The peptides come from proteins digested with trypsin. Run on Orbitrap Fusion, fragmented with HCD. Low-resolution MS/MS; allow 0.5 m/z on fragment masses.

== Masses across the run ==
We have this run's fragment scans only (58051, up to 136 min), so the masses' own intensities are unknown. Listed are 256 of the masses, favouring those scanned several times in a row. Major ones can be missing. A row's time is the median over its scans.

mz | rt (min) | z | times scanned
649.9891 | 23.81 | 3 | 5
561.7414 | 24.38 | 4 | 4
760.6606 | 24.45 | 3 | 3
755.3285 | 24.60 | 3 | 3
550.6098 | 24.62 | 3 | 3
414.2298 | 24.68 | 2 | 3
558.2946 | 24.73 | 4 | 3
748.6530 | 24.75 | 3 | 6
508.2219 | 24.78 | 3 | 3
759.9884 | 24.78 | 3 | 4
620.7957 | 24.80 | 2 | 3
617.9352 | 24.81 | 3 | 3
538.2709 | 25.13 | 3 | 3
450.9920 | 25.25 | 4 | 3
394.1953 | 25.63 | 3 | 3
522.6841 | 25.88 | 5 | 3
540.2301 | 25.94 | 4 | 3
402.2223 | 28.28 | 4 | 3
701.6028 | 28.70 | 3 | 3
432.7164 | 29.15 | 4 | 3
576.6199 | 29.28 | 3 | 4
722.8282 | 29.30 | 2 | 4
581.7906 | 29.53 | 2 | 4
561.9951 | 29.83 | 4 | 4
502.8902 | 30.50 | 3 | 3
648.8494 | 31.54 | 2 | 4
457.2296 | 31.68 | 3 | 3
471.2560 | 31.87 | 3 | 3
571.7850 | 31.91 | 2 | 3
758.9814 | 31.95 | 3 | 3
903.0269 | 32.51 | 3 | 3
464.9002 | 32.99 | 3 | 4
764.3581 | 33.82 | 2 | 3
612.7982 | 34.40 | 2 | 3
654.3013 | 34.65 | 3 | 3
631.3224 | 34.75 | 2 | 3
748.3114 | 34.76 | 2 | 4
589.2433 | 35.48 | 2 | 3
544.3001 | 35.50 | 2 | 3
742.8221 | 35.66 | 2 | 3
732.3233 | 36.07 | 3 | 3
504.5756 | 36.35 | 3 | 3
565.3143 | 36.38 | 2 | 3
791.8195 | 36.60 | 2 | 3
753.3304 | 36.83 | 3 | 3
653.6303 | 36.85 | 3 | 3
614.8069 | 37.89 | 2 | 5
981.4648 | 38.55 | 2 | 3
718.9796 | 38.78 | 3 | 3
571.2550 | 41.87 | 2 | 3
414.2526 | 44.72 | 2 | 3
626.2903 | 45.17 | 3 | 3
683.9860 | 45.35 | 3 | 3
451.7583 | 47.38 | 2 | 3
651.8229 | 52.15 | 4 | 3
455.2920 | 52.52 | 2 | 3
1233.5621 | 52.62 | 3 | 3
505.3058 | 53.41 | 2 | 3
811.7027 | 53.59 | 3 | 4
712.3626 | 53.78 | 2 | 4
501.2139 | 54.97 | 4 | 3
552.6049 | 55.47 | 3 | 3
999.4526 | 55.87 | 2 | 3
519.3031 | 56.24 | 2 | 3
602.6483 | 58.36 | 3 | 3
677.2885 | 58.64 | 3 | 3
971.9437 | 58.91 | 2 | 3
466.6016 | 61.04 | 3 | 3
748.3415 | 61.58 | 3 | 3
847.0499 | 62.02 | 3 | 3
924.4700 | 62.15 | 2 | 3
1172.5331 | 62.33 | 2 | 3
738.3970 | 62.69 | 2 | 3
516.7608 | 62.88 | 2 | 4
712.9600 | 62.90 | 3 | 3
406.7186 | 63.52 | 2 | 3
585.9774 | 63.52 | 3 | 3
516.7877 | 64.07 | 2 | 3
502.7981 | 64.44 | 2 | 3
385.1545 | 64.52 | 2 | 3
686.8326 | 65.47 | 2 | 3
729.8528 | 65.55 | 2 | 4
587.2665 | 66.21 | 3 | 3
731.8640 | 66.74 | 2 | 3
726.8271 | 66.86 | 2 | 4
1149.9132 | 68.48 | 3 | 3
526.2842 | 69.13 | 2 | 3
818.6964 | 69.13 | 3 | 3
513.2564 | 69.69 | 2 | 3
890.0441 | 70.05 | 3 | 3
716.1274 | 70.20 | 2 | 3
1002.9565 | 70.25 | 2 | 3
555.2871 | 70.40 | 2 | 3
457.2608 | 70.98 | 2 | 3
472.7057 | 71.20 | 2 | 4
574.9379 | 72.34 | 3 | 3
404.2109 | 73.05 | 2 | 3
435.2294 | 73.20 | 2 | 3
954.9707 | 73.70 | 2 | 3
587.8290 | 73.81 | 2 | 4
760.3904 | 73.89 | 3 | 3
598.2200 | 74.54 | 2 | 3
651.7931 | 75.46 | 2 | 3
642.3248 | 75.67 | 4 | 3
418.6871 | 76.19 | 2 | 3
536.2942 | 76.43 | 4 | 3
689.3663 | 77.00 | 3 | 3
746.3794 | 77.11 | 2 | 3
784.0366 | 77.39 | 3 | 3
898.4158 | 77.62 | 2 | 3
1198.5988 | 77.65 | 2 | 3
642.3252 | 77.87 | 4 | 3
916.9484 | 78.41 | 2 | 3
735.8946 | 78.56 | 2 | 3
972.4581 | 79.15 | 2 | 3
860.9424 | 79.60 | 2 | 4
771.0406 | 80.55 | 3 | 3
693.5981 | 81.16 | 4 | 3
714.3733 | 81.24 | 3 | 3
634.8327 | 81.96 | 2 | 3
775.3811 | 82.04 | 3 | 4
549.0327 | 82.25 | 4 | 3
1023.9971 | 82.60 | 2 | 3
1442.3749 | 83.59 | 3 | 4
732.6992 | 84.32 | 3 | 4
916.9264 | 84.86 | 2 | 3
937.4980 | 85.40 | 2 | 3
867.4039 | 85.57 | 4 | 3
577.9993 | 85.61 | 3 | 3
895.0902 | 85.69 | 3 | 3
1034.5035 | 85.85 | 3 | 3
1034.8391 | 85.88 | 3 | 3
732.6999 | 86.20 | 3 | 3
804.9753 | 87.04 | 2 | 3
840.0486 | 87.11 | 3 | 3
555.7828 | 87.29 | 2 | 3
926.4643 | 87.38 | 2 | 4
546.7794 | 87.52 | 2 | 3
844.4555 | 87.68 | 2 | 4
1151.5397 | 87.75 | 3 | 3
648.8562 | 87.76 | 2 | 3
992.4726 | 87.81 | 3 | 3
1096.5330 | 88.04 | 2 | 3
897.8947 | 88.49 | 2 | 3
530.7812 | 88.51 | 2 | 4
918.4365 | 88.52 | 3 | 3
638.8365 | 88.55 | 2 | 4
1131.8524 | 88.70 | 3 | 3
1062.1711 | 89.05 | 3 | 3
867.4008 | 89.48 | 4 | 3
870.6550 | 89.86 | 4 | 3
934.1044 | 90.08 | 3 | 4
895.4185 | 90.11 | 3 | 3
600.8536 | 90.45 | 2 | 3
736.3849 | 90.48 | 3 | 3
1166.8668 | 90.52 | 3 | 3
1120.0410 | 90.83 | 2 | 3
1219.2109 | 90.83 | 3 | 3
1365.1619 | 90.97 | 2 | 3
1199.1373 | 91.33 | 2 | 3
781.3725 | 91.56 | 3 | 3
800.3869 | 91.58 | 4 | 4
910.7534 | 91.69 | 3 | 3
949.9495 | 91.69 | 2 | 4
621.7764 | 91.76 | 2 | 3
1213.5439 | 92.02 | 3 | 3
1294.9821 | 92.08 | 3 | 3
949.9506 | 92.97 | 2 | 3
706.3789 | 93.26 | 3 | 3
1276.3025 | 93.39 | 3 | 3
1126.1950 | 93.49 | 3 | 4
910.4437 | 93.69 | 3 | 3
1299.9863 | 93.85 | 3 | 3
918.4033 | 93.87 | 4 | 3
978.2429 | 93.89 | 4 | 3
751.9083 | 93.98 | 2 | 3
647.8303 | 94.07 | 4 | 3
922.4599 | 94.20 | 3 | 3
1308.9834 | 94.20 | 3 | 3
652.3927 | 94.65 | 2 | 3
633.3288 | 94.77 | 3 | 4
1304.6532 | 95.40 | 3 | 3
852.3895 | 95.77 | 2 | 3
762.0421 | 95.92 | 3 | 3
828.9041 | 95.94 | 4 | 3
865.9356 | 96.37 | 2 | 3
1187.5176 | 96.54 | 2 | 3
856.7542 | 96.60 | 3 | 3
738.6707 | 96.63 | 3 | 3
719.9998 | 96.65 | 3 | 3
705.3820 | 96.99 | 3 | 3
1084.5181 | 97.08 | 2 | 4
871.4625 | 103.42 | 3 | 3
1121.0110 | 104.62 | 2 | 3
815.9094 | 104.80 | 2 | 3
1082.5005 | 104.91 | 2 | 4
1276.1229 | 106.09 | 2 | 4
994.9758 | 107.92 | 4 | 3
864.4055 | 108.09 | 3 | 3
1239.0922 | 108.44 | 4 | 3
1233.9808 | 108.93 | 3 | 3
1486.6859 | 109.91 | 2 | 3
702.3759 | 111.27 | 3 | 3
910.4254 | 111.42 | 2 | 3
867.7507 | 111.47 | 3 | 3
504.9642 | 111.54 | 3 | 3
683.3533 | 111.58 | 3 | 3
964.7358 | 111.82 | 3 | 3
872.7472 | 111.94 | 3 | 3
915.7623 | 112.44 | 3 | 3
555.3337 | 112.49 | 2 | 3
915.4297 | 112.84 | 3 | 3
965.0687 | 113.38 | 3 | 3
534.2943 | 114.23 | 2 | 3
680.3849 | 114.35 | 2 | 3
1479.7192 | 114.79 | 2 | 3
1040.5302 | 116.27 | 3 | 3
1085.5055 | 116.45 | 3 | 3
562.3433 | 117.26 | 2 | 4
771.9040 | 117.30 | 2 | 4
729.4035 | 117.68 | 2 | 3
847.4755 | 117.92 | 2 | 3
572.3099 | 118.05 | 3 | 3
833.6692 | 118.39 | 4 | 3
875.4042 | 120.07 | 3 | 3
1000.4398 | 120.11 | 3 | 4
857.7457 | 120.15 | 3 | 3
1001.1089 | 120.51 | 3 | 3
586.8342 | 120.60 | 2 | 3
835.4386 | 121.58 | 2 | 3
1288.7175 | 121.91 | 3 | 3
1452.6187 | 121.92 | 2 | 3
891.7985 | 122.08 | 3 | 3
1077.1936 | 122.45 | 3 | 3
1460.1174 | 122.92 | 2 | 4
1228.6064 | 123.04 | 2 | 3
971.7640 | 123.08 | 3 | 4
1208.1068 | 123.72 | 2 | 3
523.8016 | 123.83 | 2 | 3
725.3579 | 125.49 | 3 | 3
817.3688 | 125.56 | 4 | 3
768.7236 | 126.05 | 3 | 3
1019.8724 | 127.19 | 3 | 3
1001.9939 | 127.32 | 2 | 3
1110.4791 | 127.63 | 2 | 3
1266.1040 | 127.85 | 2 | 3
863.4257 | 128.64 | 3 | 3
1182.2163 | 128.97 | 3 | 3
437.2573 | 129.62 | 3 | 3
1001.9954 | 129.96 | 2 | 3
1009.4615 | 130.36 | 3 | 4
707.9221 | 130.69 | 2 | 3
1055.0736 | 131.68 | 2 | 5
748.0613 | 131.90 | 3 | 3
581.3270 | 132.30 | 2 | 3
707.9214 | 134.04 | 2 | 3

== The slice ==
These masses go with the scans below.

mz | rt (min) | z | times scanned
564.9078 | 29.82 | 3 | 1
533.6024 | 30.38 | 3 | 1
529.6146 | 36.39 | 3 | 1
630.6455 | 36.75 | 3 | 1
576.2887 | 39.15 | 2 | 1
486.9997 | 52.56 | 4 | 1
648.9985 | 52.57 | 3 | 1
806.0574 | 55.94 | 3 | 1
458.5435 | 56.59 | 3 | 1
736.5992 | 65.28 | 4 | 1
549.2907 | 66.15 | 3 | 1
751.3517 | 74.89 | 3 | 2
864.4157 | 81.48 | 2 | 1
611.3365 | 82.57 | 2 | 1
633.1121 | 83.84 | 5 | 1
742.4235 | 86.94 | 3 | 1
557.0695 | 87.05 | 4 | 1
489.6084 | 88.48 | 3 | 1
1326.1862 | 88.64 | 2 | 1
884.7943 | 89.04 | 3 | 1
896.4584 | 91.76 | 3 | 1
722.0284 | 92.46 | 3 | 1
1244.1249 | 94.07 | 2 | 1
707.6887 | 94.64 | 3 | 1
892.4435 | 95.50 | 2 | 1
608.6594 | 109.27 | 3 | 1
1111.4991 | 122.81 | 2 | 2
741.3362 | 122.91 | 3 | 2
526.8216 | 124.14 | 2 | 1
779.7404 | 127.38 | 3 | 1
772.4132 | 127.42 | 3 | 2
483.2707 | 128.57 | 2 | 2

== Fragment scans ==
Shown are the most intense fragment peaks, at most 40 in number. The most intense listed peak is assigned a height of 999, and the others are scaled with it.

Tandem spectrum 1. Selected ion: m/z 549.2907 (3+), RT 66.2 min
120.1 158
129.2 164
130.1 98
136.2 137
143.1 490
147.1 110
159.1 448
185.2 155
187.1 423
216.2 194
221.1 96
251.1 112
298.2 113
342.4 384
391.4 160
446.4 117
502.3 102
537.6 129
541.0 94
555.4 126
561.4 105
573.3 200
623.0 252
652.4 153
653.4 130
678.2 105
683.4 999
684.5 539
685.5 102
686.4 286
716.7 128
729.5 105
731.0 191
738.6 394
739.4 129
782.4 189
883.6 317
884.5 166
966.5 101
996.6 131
Peak labels: 147.1: y_1 +K; 683.4: y_6; 342.4: y_6²⁺; 782.4: y_7 +V; 883.6: y_8 +T; 996.6: y_9 +L; 623.0: y_11²⁺ +FT; 187.1: b_2 +DA; 129.2: y_1-H2O; 159.1: a_2; 120.1: immonium F; 684.5: y_6+i; 884.5: y_8+i
Candidates, best first:
#1 DASQFTLTVPARPDK (0.99)

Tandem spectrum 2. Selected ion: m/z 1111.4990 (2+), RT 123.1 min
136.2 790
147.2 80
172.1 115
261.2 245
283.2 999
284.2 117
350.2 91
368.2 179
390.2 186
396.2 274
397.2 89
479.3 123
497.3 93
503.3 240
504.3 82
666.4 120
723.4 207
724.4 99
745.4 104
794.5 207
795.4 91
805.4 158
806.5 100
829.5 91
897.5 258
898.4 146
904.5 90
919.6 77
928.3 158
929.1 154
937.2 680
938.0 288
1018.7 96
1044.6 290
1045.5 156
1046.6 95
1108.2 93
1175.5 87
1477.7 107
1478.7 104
Peak labels: 147.2: y_1 +K; 261.2: y_3 +GG; 390.2: y_4 +E; 503.3: y_5 +L; 666.4: y_6 +Y; 723.4: y_7 +G; 794.5: y_8 +A; 897.5: y_9 +C; 1044.6: y_10 +F; 1175.5: y_11 +M; 1477.7: y_14 +TSN; 937.2: y_18²⁺; 1018.7: y_19²⁺ +Y; 350.2: b_3 +[+27.9949]-SAY; 745.4: b_7; 829.5: b_8-NH3; 136.2: immonium Y; 724.4: y_7+i; 795.4: y_8+i; 898.4: y_9+i; 1045.5: y_10+i; 1478.7: y_14+i
Candidates, best first:
#1 [+27.9949]-SAYPGQITSNMFCAGYLEGGK (0.20)
#2 S[+27.9949]AYPGQITSNMFCAGYLEGGK (0.15)
#3 none of these (0.65)
Same sequence; the site is what is uncertain.

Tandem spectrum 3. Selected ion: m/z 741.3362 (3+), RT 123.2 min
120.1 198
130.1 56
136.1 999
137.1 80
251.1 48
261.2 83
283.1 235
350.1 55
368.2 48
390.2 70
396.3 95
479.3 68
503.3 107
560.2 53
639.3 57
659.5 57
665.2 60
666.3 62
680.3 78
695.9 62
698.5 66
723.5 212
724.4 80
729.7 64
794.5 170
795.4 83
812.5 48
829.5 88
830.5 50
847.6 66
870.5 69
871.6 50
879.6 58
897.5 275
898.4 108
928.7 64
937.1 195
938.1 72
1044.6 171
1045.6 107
Peak labels: 261.2: y_3 +GGK; 390.2: y_4 +E; 503.3: y_5 +L; 666.3: y_6 +Y; 723.5: y_7 +G; 794.5: y_8 +A; 897.5: y_9 +C; 1044.6: y_10 +F; 937.1: y_18²⁺; 350.1: b_3 +[+27.9949]-SAY; 130.1: y_1-NH3; 829.5: b_8-NH3; 120.1: immonium F; 136.1: immonium Y; 724.4: y_7+i; 795.4: y_8+i; 830.5: b_8-NH3+i; 898.4: y_9+i; 1045.6: y_10+i
Candidates, best first:
#1 [+27.9949]-SAYPGQITSNMFCAGYLEGGK (0.25)
#2 S[+27.9949]AYPGQITSNMFCAGYLEGGK (0.10)
#3 none of these (0.65)
Same sequence; the site is what is uncertain.

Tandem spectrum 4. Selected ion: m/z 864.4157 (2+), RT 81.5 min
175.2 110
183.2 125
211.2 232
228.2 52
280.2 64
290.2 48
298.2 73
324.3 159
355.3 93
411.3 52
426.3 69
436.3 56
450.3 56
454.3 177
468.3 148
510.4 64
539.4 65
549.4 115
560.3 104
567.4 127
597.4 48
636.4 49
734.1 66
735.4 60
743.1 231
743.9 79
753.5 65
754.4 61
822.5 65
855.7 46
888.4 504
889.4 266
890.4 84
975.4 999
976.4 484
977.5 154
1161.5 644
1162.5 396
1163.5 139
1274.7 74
Peak labels: 175.2: y_1 +R; 290.2: y_2 +D; 888.4: y_7; 975.4: y_8 +S; 1161.5: y_9 +W; 1274.7: y_10 +L; 743.1: y_12²⁺ +PL; 454.3: b_5; 567.4: b_6 +L; 753.5: b_7 +W; 734.1: y_12-H2O²⁺; 436.3: b_5-H2O; 549.4: b_6-H2O; 735.4: b_7-H2O; 822.5: b_8-H2O; 426.3: a_5; 539.4: a_6; 889.4: y_7+i; 976.4: y_8+i; 1162.5: y_9+i
Candidates, best first:
#1 VGSPLLWSPNEEEDR (0.99)

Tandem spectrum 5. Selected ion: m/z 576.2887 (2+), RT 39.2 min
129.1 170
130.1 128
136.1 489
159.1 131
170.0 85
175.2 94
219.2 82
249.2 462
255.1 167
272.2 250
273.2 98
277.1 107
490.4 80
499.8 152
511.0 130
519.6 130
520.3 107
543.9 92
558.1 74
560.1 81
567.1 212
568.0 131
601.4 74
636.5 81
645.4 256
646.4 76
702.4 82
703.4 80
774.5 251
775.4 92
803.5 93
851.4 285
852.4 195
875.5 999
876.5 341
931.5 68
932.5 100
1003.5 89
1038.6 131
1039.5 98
Peak labels: 175.2: y_1 +R; 645.4: y_5; 774.5: y_6 +E; 875.5: y_7 +T; 1038.6: y_8 +Y; 277.1: b_2 +LY; 490.4: b_4-NH3; 249.2: a_2; 136.1: immonium Y; 646.4: y_5+i; 775.4: y_6+i; 876.5: y_7+i; 1039.5: y_8+i
Candidates, best first:
#1 LYTENDLQR (0.99)

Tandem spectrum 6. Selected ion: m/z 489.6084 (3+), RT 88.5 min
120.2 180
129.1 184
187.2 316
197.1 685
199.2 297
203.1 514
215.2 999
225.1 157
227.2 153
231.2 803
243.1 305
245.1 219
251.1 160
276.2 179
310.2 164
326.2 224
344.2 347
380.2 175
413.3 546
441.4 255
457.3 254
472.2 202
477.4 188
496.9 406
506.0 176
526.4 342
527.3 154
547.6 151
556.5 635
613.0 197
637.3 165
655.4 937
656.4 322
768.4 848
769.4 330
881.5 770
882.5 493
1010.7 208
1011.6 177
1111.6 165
Peak labels: 276.2: y_2 +EK; 413.3: y_3 +H; 526.4: y_4 +L; 655.4: y_5 +E; 768.4: y_6 +I; 881.5: y_7 +L; 441.4: y_7²⁺; 1010.7: y_8 +E; 506.0: y_8²⁺; 1111.6: y_9 +T; 556.5: y_9²⁺; 613.0: y_10²⁺ +I; 243.1: b_2 +EL; 457.3: b_4 +IT; 129.1: y_1-H2O; 637.3: y_5-H2O; 547.6: y_9-H2O²⁺; 225.1: b_2-H2O; 215.2: a_2; 527.3: y_4+i; 656.4: y_5+i; 769.4: y_6+i; 882.5: y_7+i
Candidates, best first:
#1 ELITELIELHEK (0.99)

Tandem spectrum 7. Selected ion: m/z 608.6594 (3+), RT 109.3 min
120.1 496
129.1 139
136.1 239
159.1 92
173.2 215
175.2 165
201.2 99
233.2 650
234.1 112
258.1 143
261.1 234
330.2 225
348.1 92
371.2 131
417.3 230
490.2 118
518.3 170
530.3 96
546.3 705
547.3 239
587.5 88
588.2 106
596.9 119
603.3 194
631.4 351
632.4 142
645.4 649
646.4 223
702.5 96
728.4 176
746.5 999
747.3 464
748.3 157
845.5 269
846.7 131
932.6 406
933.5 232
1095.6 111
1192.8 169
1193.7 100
Peak labels: 175.2: y_1 +R; 417.3: y_3 +IE; 546.3: y_4 +E; 645.4: y_5 +V; 746.5: y_6 +T; 845.5: y_7 +V; 932.6: y_8 +S; 1095.6: y_9 +Y; 1192.8: y_10 +P; 596.9: y_10²⁺; 261.1: b_2 +FL; 518.3: b_5 +GAE; 631.4: b_6 +L; 728.4: b_7 +P; 371.2: b_4-H2O; 530.3: b_10-H2O²⁺; 233.2: a_2; 120.1: immonium F; 136.1: immonium Y; 547.3: y_4+i; 632.4: b_6+i; 646.4: y_5+i; 747.3: y_6+i; 846.7: y_7+i; 933.5: y_8+i; 1193.7: y_10+i
Candidates, best first:
#1 FLGAELPYSVTVEIER picked at isotope +1 (0.90)

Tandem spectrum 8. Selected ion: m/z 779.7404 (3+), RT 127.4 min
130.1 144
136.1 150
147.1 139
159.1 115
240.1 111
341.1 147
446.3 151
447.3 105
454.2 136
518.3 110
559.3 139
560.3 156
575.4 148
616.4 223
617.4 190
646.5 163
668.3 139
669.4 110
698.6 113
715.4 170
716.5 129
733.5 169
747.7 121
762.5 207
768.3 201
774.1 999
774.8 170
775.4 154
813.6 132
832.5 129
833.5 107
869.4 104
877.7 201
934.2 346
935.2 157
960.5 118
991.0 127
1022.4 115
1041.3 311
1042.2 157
Peak labels: 147.1: y_1 +K; 446.3: y_4 +DLA; 646.5: y_6 +VT; 733.5: y_7 +S; 832.5: y_8 +V; 960.5: y_9 +Q; 698.6: y_13²⁺; 813.6: y_15²⁺ +MV; 877.7: y_16²⁺ +Q; 934.2: y_17²⁺ +L; 991.0: y_18²⁺ +I; 1041.3: y_19²⁺ +T; 130.1: y_1-NH3; 715.4: y_7-H2O; 240.1: b_2-NH3; 341.1: b_3-NH3; 454.2: b_4-NH3; 774.1: precursor-H2O³⁺
Candidates, best first:
#1 QQTILQMVIDQGQVSVTDLAK and a sodium ion in place of a proton (+21.982 Da), position not fixed by the fragments (0.90)

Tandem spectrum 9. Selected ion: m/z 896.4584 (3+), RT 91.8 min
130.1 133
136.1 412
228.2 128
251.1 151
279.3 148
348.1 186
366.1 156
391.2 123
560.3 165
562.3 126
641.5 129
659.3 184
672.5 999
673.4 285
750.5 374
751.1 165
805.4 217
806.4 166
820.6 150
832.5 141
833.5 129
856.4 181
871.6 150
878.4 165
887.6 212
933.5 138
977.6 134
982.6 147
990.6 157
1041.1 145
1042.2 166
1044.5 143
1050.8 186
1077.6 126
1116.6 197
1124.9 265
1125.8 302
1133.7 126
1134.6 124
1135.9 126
Peak labels: 933.5: y_7; 1050.8: y_17²⁺; 1133.7: b_10; 982.6: b_18²⁺; 391.2: y_3-H2O; 1116.6: b_10-NH3; 672.5: y_11²⁺ or b_12²⁺
Candidates, best first:
#1 GAMLDVFNREPLPPESPLWQHPR picked at isotope +1 (0.25)
#2 none of these (0.75)

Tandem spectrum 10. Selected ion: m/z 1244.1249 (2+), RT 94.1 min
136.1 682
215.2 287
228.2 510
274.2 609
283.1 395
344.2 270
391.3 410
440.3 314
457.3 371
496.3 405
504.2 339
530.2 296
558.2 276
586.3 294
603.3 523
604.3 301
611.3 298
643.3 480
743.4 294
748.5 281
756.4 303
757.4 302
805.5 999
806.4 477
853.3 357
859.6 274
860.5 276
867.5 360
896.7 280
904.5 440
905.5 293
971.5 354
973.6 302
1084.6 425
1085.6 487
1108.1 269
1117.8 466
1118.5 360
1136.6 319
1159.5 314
Peak labels: no ion series assigned
Candidates, best first: not identified

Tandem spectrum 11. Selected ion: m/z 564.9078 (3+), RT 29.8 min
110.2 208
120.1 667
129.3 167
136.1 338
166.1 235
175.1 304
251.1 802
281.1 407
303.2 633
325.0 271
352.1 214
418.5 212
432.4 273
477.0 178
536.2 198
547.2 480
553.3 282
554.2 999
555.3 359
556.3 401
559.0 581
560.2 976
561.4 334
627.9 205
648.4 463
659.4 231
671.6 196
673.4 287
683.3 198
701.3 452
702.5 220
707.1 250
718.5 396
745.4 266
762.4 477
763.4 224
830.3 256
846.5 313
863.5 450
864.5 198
Peak labels: 175.1: y_1 +R; 303.2: y_2 +K; 547.2: y_4 +ED; 648.4: y_5 +T; 325.0: y_5²⁺; 762.4: y_6 +N; 863.5: y_7 +T; 432.4: y_7²⁺; 627.9: y_10²⁺ +DFE; 671.6: y_11²⁺ +S; 707.1: y_12²⁺ +A; 166.1: b_1 +(+27.99)-H; 281.1: b_2 +D; 352.1: b_3 +A; 554.2: b_5 +SD; 701.3: b_6 +F; 830.3: b_7 +E; 745.4: y_6-NH3; 536.2: b_5-H2O; 683.3: b_6-H2O; 559.0: precursor-H2O³⁺; 110.2: immonium H; 120.1: immonium F; 555.3: b_5+i; 702.5: b_6+i; 763.4: y_6+i; 864.5: y_7+i
Candidates, best first:
#1 (+27.99)-HDASDFETNTEDKR (0.75)
#2 none of these (0.25)

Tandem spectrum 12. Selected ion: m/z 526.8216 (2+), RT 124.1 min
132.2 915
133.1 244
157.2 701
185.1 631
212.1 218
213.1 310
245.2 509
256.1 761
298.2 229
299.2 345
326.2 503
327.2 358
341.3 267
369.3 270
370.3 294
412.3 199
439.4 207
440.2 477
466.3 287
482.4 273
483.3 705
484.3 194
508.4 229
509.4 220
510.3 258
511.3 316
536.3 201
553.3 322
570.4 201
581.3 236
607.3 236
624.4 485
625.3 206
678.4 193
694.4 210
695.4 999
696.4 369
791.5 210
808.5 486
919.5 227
Peak labels: 132.2: y_1 +L; 245.2: y_2 +L; 570.4: y_5 +PDI; 185.1: b_2 +AL; 256.1: b_3 +A; 369.3: b_4 +I; 483.3: b_5 +N; 695.4: b_7 +PD; 808.5: b_8 +I; 466.3: b_5-NH3; 678.4: b_7-NH3; 791.5: b_8-NH3; 157.2: a_2; 341.3: a_4; 484.3: b_5+i; 696.4: b_7+i
Candidates, best first:
#1 ALAINPDILL (0.99)

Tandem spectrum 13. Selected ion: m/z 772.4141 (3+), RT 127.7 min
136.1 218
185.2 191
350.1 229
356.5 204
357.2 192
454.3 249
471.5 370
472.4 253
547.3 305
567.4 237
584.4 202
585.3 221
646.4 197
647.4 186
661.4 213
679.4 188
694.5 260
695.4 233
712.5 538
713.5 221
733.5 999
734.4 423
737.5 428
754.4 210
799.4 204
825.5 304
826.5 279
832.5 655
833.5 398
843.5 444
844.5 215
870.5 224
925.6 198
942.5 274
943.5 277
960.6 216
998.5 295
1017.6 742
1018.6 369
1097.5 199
Against scan 8, this peptide measures about 21.98 Da lighter. Recurring here: that scan's y_6, y_7, y_8 and y_9.
Peak labels: 547.3: y_5; 646.4: y_6 +V; 733.5: y_7 +S; 832.5: y_8 +V; 960.6: y_9 +Q; 1017.6: y_10 +G; 584.4: b_5; 712.5: b_6 +Q; 843.5: b_7 +M; 942.5: b_8 +V; 943.5: y_9-NH3; 454.3: b_4-NH3; 567.4: b_5-NH3; 694.5: b_6-H2O; 825.5: b_7-H2O; 925.6: b_8-NH3; 713.5: b_6+i; 734.4: y_7+i; 833.5: y_8+i; 844.5: b_7+i; 1018.6: y_10+i
Candidates, best first:
#1 QQTILQMVIDQGQVSVTDLAK (0.99)

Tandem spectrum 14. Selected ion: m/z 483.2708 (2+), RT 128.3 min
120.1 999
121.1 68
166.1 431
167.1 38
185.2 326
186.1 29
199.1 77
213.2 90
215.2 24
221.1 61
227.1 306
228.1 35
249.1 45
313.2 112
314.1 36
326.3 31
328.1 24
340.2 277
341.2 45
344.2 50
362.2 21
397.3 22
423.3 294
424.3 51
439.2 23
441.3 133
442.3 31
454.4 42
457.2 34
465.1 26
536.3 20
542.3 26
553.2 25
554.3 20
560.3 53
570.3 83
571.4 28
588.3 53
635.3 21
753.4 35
Peak labels: 166.1: y_1 +F; 313.2: y_2 +F; 753.4: y_6; 213.2: b_2 +IV; 439.2: b_4 +PE; 635.3: b_6-H2O; 185.2: a_2; 120.1: immonium F
Candidates, best first:
#1 IVPELTFF (0.95)

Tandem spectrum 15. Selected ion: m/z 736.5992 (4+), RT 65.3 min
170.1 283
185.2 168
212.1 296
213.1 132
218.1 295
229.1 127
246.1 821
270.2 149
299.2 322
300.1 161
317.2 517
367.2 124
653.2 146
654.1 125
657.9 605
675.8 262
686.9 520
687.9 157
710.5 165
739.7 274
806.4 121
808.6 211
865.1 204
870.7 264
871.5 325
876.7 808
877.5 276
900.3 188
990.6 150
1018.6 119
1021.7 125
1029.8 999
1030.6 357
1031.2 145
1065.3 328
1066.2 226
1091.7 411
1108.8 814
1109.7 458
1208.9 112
Peak labels: 871.5: y_8; 1018.6: y_9 +F; 808.6: y_15²⁺; 865.1: y_16²⁺ +L; 1029.8: y_19²⁺ +PTM; 686.9: y_19³⁺; 1065.3: y_20²⁺ +A; 1108.8: y_21²⁺ +S; 1208.9: y_23²⁺ +SL; 806.4: y_23³⁺; 876.7: y_25³⁺ +PN; 900.3: y_26³⁺ +A; 246.1: b_2 +NM; 317.2: b_3 +A; 229.1: b_2-NH3; 299.2: b_3-H2O; 218.1: a_2; 710.5: y_20³⁺ or b_7-H2O; 739.7: y_14²⁺ or y_21³⁺
Candidates, best first:
#1 NMAPNSLSAPTMLHNSSGDFSQAHSTLK (0.90)

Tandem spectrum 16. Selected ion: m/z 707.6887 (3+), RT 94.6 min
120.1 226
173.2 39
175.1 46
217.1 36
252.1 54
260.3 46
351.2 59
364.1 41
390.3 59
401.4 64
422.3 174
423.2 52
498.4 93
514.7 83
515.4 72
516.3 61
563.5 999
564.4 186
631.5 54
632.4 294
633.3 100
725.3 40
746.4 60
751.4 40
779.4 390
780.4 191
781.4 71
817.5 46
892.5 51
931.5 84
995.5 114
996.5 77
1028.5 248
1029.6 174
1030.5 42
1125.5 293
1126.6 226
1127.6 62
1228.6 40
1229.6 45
Peak labels: 175.1: y_1 +R; 401.4: y_3 +LL; 631.5: y_5 +DD; 746.4: y_6 +D; 817.5: y_7 +A; 931.5: y_8 +N; 1028.5: y_9 +P; 514.7: y_9²⁺; 1125.5: y_10 +P; 563.5: y_10²⁺; 1228.6: y_11 +C; 252.1: b_2 +HN; 351.2: b_3 +V; 422.3: b_4 +A; 260.3: b_5²⁺ +P; 632.4: b_6 +I; 779.4: b_7 +F; 390.3: b_7²⁺; 892.5: b_8 +I; 995.5: b_9 +C; 498.4: b_9²⁺; 120.1: immonium F; 423.2: b_4+i; 633.3: b_6+i; 780.4: b_7+i; 996.5: b_9+i; 1029.6: y_9+i; 1126.6: y_10+i
Candidates, best first:
#1 HNVAPIFICPPNADDDLLR picked at isotope +1 (0.70)
#2 HNVAPIFICPPN[+0.9840]ADDDLLR (0.10)
#3 none of these (0.20)
Deamidation and a 13C precursor both add about 1 Da.

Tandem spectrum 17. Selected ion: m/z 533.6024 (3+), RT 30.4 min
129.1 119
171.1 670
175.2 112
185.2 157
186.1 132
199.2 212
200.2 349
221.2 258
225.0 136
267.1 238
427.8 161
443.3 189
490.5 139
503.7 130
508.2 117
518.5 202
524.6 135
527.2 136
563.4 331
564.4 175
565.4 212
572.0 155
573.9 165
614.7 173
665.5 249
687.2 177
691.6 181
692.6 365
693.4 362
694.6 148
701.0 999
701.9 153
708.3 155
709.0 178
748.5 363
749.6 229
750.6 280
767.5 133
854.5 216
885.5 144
Peak labels: 175.2: y_1 +R; 563.4: y_4 +PYQ; 691.6: y_5 +Q; 748.5: y_6 +G; 885.5: y_7 +H; 443.3: y_7²⁺; 508.2: y_8²⁺ +E; 565.4: y_9²⁺ +D; 665.5: y_11²⁺ +TV; 701.0: y_12²⁺ +A; 750.6: y_13²⁺ +V; 199.2: b_2 +VV; 171.1: a_2; 749.6: y_6+i
Candidates, best first:
#1 VVATVDEHGQPYQR (0.99)

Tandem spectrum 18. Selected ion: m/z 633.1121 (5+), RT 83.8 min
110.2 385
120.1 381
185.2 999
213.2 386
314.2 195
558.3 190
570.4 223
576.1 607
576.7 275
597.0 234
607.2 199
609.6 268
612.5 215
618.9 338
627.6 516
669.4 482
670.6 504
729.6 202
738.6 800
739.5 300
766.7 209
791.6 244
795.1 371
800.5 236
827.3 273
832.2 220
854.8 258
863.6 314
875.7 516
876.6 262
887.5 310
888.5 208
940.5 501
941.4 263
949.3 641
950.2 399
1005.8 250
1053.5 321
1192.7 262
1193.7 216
Peak labels: 612.5: y_5; 669.4: y_6 +G; 800.5: y_7 +M; 887.5: y_8 +S; 1192.7: y_11 +PAH; 597.0: y_11²⁺; 832.2: y_15²⁺; 875.7: y_16²⁺ +S; 949.3: y_17²⁺ +F; 1005.8: y_18²⁺ +I; 854.8: y_23³⁺; 213.2: b_2 +VL; 738.6: b_7; 576.7: b_11²⁺; 185.2: a_2; 670.6: y_12²⁺ or y_18³⁺; 110.2: immonium H; 120.1: immonium F; 739.5: b_7+i; 888.5: y_8+i; 1193.7: y_11+i
Candidates, best first:
#1 VLAEMGHGDEIIFSDAHFPAHSMGPQVIR (0.99)

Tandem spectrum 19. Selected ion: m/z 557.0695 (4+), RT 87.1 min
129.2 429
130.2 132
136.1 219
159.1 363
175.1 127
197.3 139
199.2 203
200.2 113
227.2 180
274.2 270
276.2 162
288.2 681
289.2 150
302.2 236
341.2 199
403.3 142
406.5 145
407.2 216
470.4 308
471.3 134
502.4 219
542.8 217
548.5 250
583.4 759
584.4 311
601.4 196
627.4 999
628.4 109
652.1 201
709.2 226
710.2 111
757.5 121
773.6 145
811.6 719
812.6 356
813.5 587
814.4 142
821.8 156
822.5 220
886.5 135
Peak labels: 175.1: y_1 +R; 288.2: y_2 +L; 403.3: y_3 +D; 502.4: y_4 +V; 601.4: y_5 +V; 811.6: y_7 +PI; 406.5: y_7²⁺; 652.1: y_11²⁺; 709.2: y_12²⁺ +N; 773.6: y_13²⁺ +E; 548.5: y_14³⁺ +P; 470.4: b_4; 583.4: b_5 +L; 341.2: b_6²⁺ +P; 471.3: b_4+i; 584.4: b_5+i; 812.6: y_7+i
Candidates, best first:
#1 KVELLPENSEFKPIVVDLR (0.99)

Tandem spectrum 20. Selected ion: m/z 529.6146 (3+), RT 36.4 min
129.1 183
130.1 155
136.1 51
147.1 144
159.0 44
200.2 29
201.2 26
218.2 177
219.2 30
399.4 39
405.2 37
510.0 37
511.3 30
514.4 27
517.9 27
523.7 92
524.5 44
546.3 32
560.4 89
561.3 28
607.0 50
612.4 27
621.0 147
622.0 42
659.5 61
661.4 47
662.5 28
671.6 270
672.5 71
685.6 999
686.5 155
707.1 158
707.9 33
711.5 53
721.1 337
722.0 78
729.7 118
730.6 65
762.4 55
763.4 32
Peak labels: 147.1: y_1 +K; 218.2: y_2 +A; 659.5: y_10²⁺; 621.0: b_9²⁺; 685.6: b_10²⁺ +E; 721.1: b_11²⁺ +A; 129.1: y_1-H2O; 511.3: b_4-NH3; 523.7: precursor-H2O³⁺; 159.0: immonium W
Candidates, best first:
#1 LREELRQEWEAK (0.99)

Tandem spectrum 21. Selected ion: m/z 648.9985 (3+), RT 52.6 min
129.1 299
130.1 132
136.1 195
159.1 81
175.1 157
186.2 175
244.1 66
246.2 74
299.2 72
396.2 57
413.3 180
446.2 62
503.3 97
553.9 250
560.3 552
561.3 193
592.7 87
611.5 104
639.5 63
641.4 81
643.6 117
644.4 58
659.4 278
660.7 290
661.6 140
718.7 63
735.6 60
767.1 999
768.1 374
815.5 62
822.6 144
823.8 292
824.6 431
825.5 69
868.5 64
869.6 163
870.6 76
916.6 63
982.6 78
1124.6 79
Peak labels: 175.1: y_1 +R; 446.2: y_3 +RD; 503.3: y_8²⁺; 553.9: y_9²⁺ +T; 660.7: y_11²⁺ +VD; 718.7: y_12²⁺ +D; 767.1: y_13²⁺ +P; 823.8: y_14²⁺ +N; 592.7: y_15³⁺ +K; 916.6: y_16²⁺ +G; 299.2: b_3 +LGK; 413.3: b_4 +N; 641.4: y_5-NH3; 396.2: b_4-NH3; 611.5: y_10²⁺ or y_16³⁺
Candidates, best first:
#1 LGKNPDVDTSFLPDRDR (0.99)

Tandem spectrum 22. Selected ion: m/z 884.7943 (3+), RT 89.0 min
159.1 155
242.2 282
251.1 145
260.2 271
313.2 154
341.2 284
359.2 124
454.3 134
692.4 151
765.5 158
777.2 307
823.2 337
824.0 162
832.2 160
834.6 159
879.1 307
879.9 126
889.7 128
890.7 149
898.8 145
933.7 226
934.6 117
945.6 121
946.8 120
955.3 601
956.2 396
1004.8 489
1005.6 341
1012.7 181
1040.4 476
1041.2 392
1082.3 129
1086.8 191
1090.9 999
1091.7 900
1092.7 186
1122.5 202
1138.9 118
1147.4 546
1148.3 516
Peak labels: 692.4: y_6; 777.2: y_14²⁺; 834.6: y_15²⁺ +D; 898.8: y_16²⁺ +Q(+0.98); 955.3: y_17²⁺ +L; 1004.8: y_18²⁺ +V; 1040.4: y_19²⁺ +A; 1090.9: y_20²⁺ +T; 1147.4: y_21²⁺ +L; 765.5: y_21³⁺; 832.2: y_23³⁺ +TV; 159.1: b_2 +TG; 260.2: b_3 +T; 359.2: b_4 +V; 242.2: b_3-H2O; 341.2: b_4-H2O; 454.3: b_5-H2O; 879.1: precursor-H2O³⁺
Candidates, best first:
#1 TGTVLTAVLQ(+0.98)DHGTLAEHDIYIAGR (0.55)
#2 none of these (0.45)

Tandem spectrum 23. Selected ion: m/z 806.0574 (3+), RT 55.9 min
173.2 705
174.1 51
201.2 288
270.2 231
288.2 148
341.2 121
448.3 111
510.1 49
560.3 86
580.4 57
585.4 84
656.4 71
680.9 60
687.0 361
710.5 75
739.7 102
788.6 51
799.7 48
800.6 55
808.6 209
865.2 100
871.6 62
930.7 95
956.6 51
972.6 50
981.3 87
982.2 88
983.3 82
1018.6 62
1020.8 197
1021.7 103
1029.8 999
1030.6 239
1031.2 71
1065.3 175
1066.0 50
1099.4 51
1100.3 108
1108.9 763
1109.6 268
Against scan 15, this peptide measures about 527.22 Da lighter. Recurring here: scan 15's y_8, y_9, y_15²⁺, y_16²⁺, y_19²⁺, y_19³⁺, y_20²⁺ and y_21²⁺.
Peak labels: 448.3: y_4; 585.4: y_5 +H; 656.4: y_6 +A; 871.6: y_8 +SQ; 1018.6: y_9 +F; 510.1: y_9²⁺; 808.6: y_15²⁺; 865.2: y_16²⁺ +L; 930.7: y_17²⁺ +M; 981.3: y_18²⁺ +T; 1029.8: y_19²⁺ +P; 687.0: y_19³⁺; 1065.3: y_20²⁺ +A; 710.5: y_20³⁺; 1108.9: y_21²⁺ +S; 201.2: b_2 +SL; 288.2: b_3 +S; 1020.8: y_19-H2O²⁺; 270.2: b_3-H2O; 341.2: b_4-H2O; 173.2: a_2; 739.7: y_21³⁺ or y_14²⁺
Candidates, best first:
#1 SLSAPTMLHNSSGDFSQAHSTLK (0.99)

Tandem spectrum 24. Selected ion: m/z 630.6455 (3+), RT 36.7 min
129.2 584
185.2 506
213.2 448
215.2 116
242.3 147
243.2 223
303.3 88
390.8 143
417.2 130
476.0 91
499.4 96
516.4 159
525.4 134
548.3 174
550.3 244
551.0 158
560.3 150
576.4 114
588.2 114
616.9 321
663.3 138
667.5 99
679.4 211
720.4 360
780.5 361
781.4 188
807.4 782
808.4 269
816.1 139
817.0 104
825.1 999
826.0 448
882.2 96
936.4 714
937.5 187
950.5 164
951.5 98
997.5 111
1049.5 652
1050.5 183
Peak labels: 303.3: y_2 +KR; 576.4: y_5 +SGE; 679.4: y_6 +C; 780.5: y_7 +T; 390.8: y_7²⁺; 950.5: y_9 +GL; 476.0: y_9²⁺; 616.9: y_12²⁺ +PGQ; 667.5: y_13²⁺ +T; 825.1: y_16²⁺ +PCD; 588.2: y_17³⁺ +L; 242.3: b_2 +KL; 997.5: b_10; 499.4: b_10²⁺; 816.1: y_16-H2O²⁺; 781.4: y_7+i; 951.5: y_9+i
Candidates, best first:
#1 KLPCDTPGQGLTCSGEKR (0.90)

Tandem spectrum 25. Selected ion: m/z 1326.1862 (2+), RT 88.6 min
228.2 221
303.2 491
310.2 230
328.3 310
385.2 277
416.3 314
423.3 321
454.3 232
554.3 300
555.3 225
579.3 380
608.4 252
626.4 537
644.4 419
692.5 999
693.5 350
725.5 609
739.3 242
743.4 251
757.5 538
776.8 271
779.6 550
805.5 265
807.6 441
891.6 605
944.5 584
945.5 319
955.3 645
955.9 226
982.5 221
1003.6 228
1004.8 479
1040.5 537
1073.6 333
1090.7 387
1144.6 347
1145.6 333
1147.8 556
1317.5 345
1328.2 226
Peak labels: 303.2: y_3 +AGR; 416.3: y_4 +I; 579.3: y_5 +Y; 692.5: y_6 +I; 807.6: y_7 +D; 944.5: y_8 +H; 1073.6: y_9 +E; 1144.6: y_10 +A; 776.8: y_14²⁺; 955.3: y_17²⁺ +LQD; 1004.8: y_18²⁺ +V; 1090.7: y_20²⁺ +TA; 644.4: b_7; 743.4: b_8 +V; 454.3: b_5-H2O; 626.4: b_7-H2O; 725.5: b_8-H2O; 1317.5: precursor-H2O²⁺; 693.5: y_6+i; 945.5: y_8+i
Candidates, best first:
#1 TGTVLTAVLQDHGTLAEHDIYIAGR (0.90)

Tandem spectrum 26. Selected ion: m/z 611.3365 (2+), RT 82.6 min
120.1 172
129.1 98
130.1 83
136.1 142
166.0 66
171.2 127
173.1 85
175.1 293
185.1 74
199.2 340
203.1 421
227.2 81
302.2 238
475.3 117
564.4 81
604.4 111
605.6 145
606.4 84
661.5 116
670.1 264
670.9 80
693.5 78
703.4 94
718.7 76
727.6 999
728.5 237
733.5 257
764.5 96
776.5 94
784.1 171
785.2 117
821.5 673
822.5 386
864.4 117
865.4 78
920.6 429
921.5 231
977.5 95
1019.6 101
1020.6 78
Peak labels: 564.4: y_4; 693.5: y_5 +E; 764.5: y_6 +A; 821.5: y_7 +G; 920.6: y_8 +V; 1019.6: y_9 +V; 203.1: b_2 +MA; 302.2: b_3 +V; 185.1: b_2-H2O; 175.1: y_1 or a_2; 136.1: immonium Y; 822.5: y_7+i; 921.5: y_8+i; 1020.6: y_9+i
Candidates, best first:
#1 MAVVGAEYILR (0.99)

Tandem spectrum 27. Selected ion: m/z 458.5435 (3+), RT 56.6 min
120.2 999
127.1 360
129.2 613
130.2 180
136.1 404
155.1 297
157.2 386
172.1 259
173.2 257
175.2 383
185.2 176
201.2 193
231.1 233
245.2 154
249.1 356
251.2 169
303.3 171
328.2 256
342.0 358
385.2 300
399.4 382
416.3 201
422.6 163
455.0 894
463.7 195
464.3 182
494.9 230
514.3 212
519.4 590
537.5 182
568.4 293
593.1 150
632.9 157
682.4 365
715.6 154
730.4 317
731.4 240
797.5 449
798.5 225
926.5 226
Peak labels: 175.2: y_1 +R; 303.3: y_2 +K; 416.3: y_3 +L; 519.4: y_4 +C; 682.4: y_5 +Y; 342.0: y_5²⁺; 797.5: y_6 +D; 399.4: y_6²⁺; 926.5: y_7 +E; 463.7: y_7²⁺; 537.5: y_8²⁺ +F; 172.1: b_2 +GN; 157.2: y_1-H2O; 593.1: y_9-H2O²⁺; 155.1: b_2-NH3; 120.2: immonium F; 136.1: immonium Y; 798.5: y_6+i
Candidates, best first:
#1 GNEFEDYCLKR (0.90)

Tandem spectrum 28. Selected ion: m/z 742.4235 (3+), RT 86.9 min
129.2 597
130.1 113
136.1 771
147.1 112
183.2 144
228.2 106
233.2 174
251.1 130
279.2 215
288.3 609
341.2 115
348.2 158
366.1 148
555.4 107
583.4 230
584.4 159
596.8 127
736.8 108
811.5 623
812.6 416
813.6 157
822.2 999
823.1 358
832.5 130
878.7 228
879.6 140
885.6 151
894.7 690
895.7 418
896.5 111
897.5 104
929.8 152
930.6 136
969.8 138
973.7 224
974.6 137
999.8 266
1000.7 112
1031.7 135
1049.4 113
Same neutral mass as scan 19, at another charge and at about the same time. Shared peaks include scan 19's b_5, y_2 and y_7.
Peak labels: 288.3: y_2 +LR; 811.5: y_7; 822.2: y_14²⁺; 878.7: y_15²⁺ +L; 999.8: y_17²⁺ +EL; 1049.4: y_18²⁺ +V; 228.2: b_2 +KV; 583.4: b_5 +ELL; 969.8: b_17²⁺; 555.4: a_5; 736.8: precursor-H2O³⁺; 812.6: y_7+i
Candidates, best first:
#1 KVELLPENSEFKPIVVDLR (0.90)

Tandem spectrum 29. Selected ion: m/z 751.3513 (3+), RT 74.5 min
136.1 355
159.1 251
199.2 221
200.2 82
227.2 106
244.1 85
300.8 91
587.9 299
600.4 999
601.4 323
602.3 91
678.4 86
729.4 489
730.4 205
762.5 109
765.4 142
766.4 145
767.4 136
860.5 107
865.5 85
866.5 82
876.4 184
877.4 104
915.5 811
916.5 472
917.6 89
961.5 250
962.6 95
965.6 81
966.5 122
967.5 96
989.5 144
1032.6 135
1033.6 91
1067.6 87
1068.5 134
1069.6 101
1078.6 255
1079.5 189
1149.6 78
Peak labels: 600.4: y_5; 300.8: y_5²⁺; 729.4: y_6 +E; 915.5: y_7 +W; 1078.6: y_8 +Y; 1149.6: y_9 +A; 244.1: b_2 +DK; 876.4: b_8; 989.5: b_9 +I; 587.9: b_11²⁺ +NA; 227.2: b_2-NH3; 762.5: b_13²⁺ or b_7; 136.1: immonium Y; 159.1: immonium W; 601.4: y_5+i; 730.4: y_6+i; 877.4: b_8+i; 916.5: y_7+i; 1079.5: y_8+i
Candidates, best first:
#1 DKCEQSANINAYWEPNTLR (0.45)
#2 DKCEQSANLNAYWEPNTLR (0.45)
The sequence fits with Ile and with Leu.

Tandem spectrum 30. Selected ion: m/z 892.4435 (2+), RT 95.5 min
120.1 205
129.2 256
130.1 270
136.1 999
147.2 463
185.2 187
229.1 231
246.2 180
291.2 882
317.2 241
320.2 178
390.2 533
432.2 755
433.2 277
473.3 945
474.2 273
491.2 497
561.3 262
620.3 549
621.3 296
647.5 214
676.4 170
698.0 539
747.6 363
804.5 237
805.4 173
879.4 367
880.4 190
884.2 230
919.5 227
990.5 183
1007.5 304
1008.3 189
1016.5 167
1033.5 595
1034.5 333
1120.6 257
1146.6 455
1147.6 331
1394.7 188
Peak labels: 147.2: y_1 +K; 246.2: y_2 +V; 317.2: y_3 +A; 432.2: y_4 +D; 561.3: y_5 +E; 676.4: y_6 +D; 804.5: y_7 +K; 919.5: y_8 +D; 1033.5: y_9 +N; 1146.6: y_10 +L; 647.5: y_11²⁺ +F; 1394.7: y_12 +T; 698.0: y_12²⁺; 747.6: y_13²⁺ +V; 291.2: b_2 +(+27.99)-VY; 390.2: b_3 +V; 491.2: b_4 +T; 129.2: y_1-H2O; 130.1: y_1-NH3; 229.1: y_2-NH3; 1016.5: y_9-NH3; 473.3: b_4-H2O; 620.3: b_5-H2O; 120.1: immonium F; 136.1: immonium Y; 433.2: y_4+i; 474.2: b_4-H2O+i; 621.3: b_5-H2O+i; 1034.5: y_9+i; 1147.6: y_10+i
Candidates, best first:
#1 (+27.99)-VYVTFLNDKDEDAVK (0.90)

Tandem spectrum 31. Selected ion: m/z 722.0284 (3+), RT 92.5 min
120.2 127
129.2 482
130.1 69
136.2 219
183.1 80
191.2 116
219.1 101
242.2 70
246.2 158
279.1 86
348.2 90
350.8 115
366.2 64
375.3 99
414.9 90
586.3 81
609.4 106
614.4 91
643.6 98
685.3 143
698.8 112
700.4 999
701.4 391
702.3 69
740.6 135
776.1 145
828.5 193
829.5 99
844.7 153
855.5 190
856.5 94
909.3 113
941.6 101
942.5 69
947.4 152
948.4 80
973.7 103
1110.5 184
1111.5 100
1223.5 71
Peak labels: 246.2: y_2 +AR; 375.3: y_3 +E; 700.4: y_6 +PID; 350.8: y_6²⁺; 828.5: y_7 +K; 414.9: y_7²⁺; 941.6: y_8 +L; 609.4: y_10²⁺ +YL; 740.6: y_12²⁺ +FD; 776.1: y_13²⁺ +A; 844.7: y_14²⁺ +H; 909.3: y_15²⁺ +E; 973.7: y_16²⁺ +E; 219.1: b_2 +AF; 348.2: b_3 +E; 614.4: b_5 +EH; 685.3: b_6 +A; 947.4: b_8 +FD; 1110.5: b_9 +Y; 1223.5: b_10 +L; 191.2: a_2; 586.3: y_5-NH3 or a_5; 120.2: immonium F; 136.2: immonium Y; 701.4: y_6+i; 829.5: y_7+i; 942.5: y_8+i; 948.4: b_8+i; 1111.5: b_9+i
Candidates, best first:
#1 AFEEHAFDYLLKPIDEAR (0.99)

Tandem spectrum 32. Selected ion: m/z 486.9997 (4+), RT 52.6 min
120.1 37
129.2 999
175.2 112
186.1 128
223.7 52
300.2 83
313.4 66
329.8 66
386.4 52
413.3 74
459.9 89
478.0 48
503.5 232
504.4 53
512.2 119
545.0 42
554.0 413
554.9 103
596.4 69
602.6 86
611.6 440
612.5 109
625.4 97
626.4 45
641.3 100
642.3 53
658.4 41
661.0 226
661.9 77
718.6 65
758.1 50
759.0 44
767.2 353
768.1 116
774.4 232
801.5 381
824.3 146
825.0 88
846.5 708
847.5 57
The same neutral mass as scan 21, in a different charge state and at about the same time. Shared peaks include that scan's b_4, y_1, y_8²⁺, y_9²⁺, y_11²⁺, y_12²⁺, y_13²⁺ and y_14²⁺.
Peak labels: 175.2: y_1 +R; 223.7: y_3²⁺ +RD; 658.4: y_5 +PD; 329.8: y_5²⁺; 386.4: y_6²⁺ +L; 459.9: y_7²⁺ +F; 503.5: y_8²⁺ +S; 554.0: y_9²⁺ +T; 661.0: y_11²⁺ +VD; 718.6: y_12²⁺ +D; 767.2: y_13²⁺ +P; 824.3: y_14²⁺ +N; 413.3: b_4; 625.4: b_6 +PD; 313.4: b_6²⁺; 641.3: y_5-NH3; 611.6: y_10²⁺ or y_16³⁺; 120.1: immonium F; 626.4: b_6+i; 642.3: y_5-NH3+i
Candidates, best first:
#1 LGKNPDVDTSFLPDRDR (0.99)

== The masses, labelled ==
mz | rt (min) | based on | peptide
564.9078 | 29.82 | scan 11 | (+27.99)-HDASDFETNTEDKR (uncertain)
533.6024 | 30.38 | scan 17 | VVATVDEHGQPYQR
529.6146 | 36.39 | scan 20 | LREELRQEWEAK
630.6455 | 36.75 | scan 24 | KLPCDTPGQGLTCSGEKR
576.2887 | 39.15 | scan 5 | LYTENDLQR
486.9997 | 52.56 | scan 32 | LGKNPDVDTSFLPDRDR
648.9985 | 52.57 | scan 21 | LGKNPDVDTSFLPDRDR
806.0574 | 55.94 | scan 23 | SLSAPTMLHNSSGDFSQAHSTLK
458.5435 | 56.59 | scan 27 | GNEFEDYCLKR
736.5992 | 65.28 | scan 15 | NMAPNSLSAPTMLHNSSGDFSQAHSTLK
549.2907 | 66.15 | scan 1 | DASQFTLTVPARPDK
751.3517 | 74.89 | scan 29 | DKCEQSANINAYWEPNTLR (I or L uncertain)
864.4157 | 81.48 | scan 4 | VGSPLLWSPNEEEDR
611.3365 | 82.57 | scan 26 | MAVVGAEYILR
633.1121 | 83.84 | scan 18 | VLAEMGHGDEIIFSDAHFPAHSMGPQVIR
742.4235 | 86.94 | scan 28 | KVELLPENSEFKPIVVDLR
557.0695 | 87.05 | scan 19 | KVELLPENSEFKPIVVDLR
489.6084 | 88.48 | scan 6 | ELITELIELHEK
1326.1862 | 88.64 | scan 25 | TGTVLTAVLQDHGTLAEHDIYIAGR
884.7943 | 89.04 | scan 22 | TGTVLTAVLQ(+0.98)DHGTLAEHDIYIAGR (uncertain)
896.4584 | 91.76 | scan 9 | GAMLDVFNREPLPPESPLWQHPR picked at isotope +1 (only a guess)
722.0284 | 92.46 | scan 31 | AFEEHAFDYLLKPIDEAR
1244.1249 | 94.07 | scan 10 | unassigned
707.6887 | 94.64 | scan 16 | HNVAPIFICPPNADDDLLR picked at isotope +1 (uncertain)
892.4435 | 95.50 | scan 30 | (+27.99)-VYVTFLNDKDEDAVK
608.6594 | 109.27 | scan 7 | FLGAELPYSVTVEIER picked at isotope +1
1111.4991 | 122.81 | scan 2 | [+27.9949]-SAYPGQITSNMFCAGYLEGGK (only a guess)
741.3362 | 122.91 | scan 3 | [+27.9949]-SAYPGQITSNMFCAGYLEGGK (only a guess)
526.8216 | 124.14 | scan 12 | ALAINPDILL
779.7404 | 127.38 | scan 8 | QQTILQMVIDQGQVSVTDLAK plus a sodium ion in place of a proton (+21.982 Da), site not determined
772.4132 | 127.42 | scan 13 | QQTILQMVIDQGQVSVTDLAK
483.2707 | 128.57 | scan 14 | IVPELTFF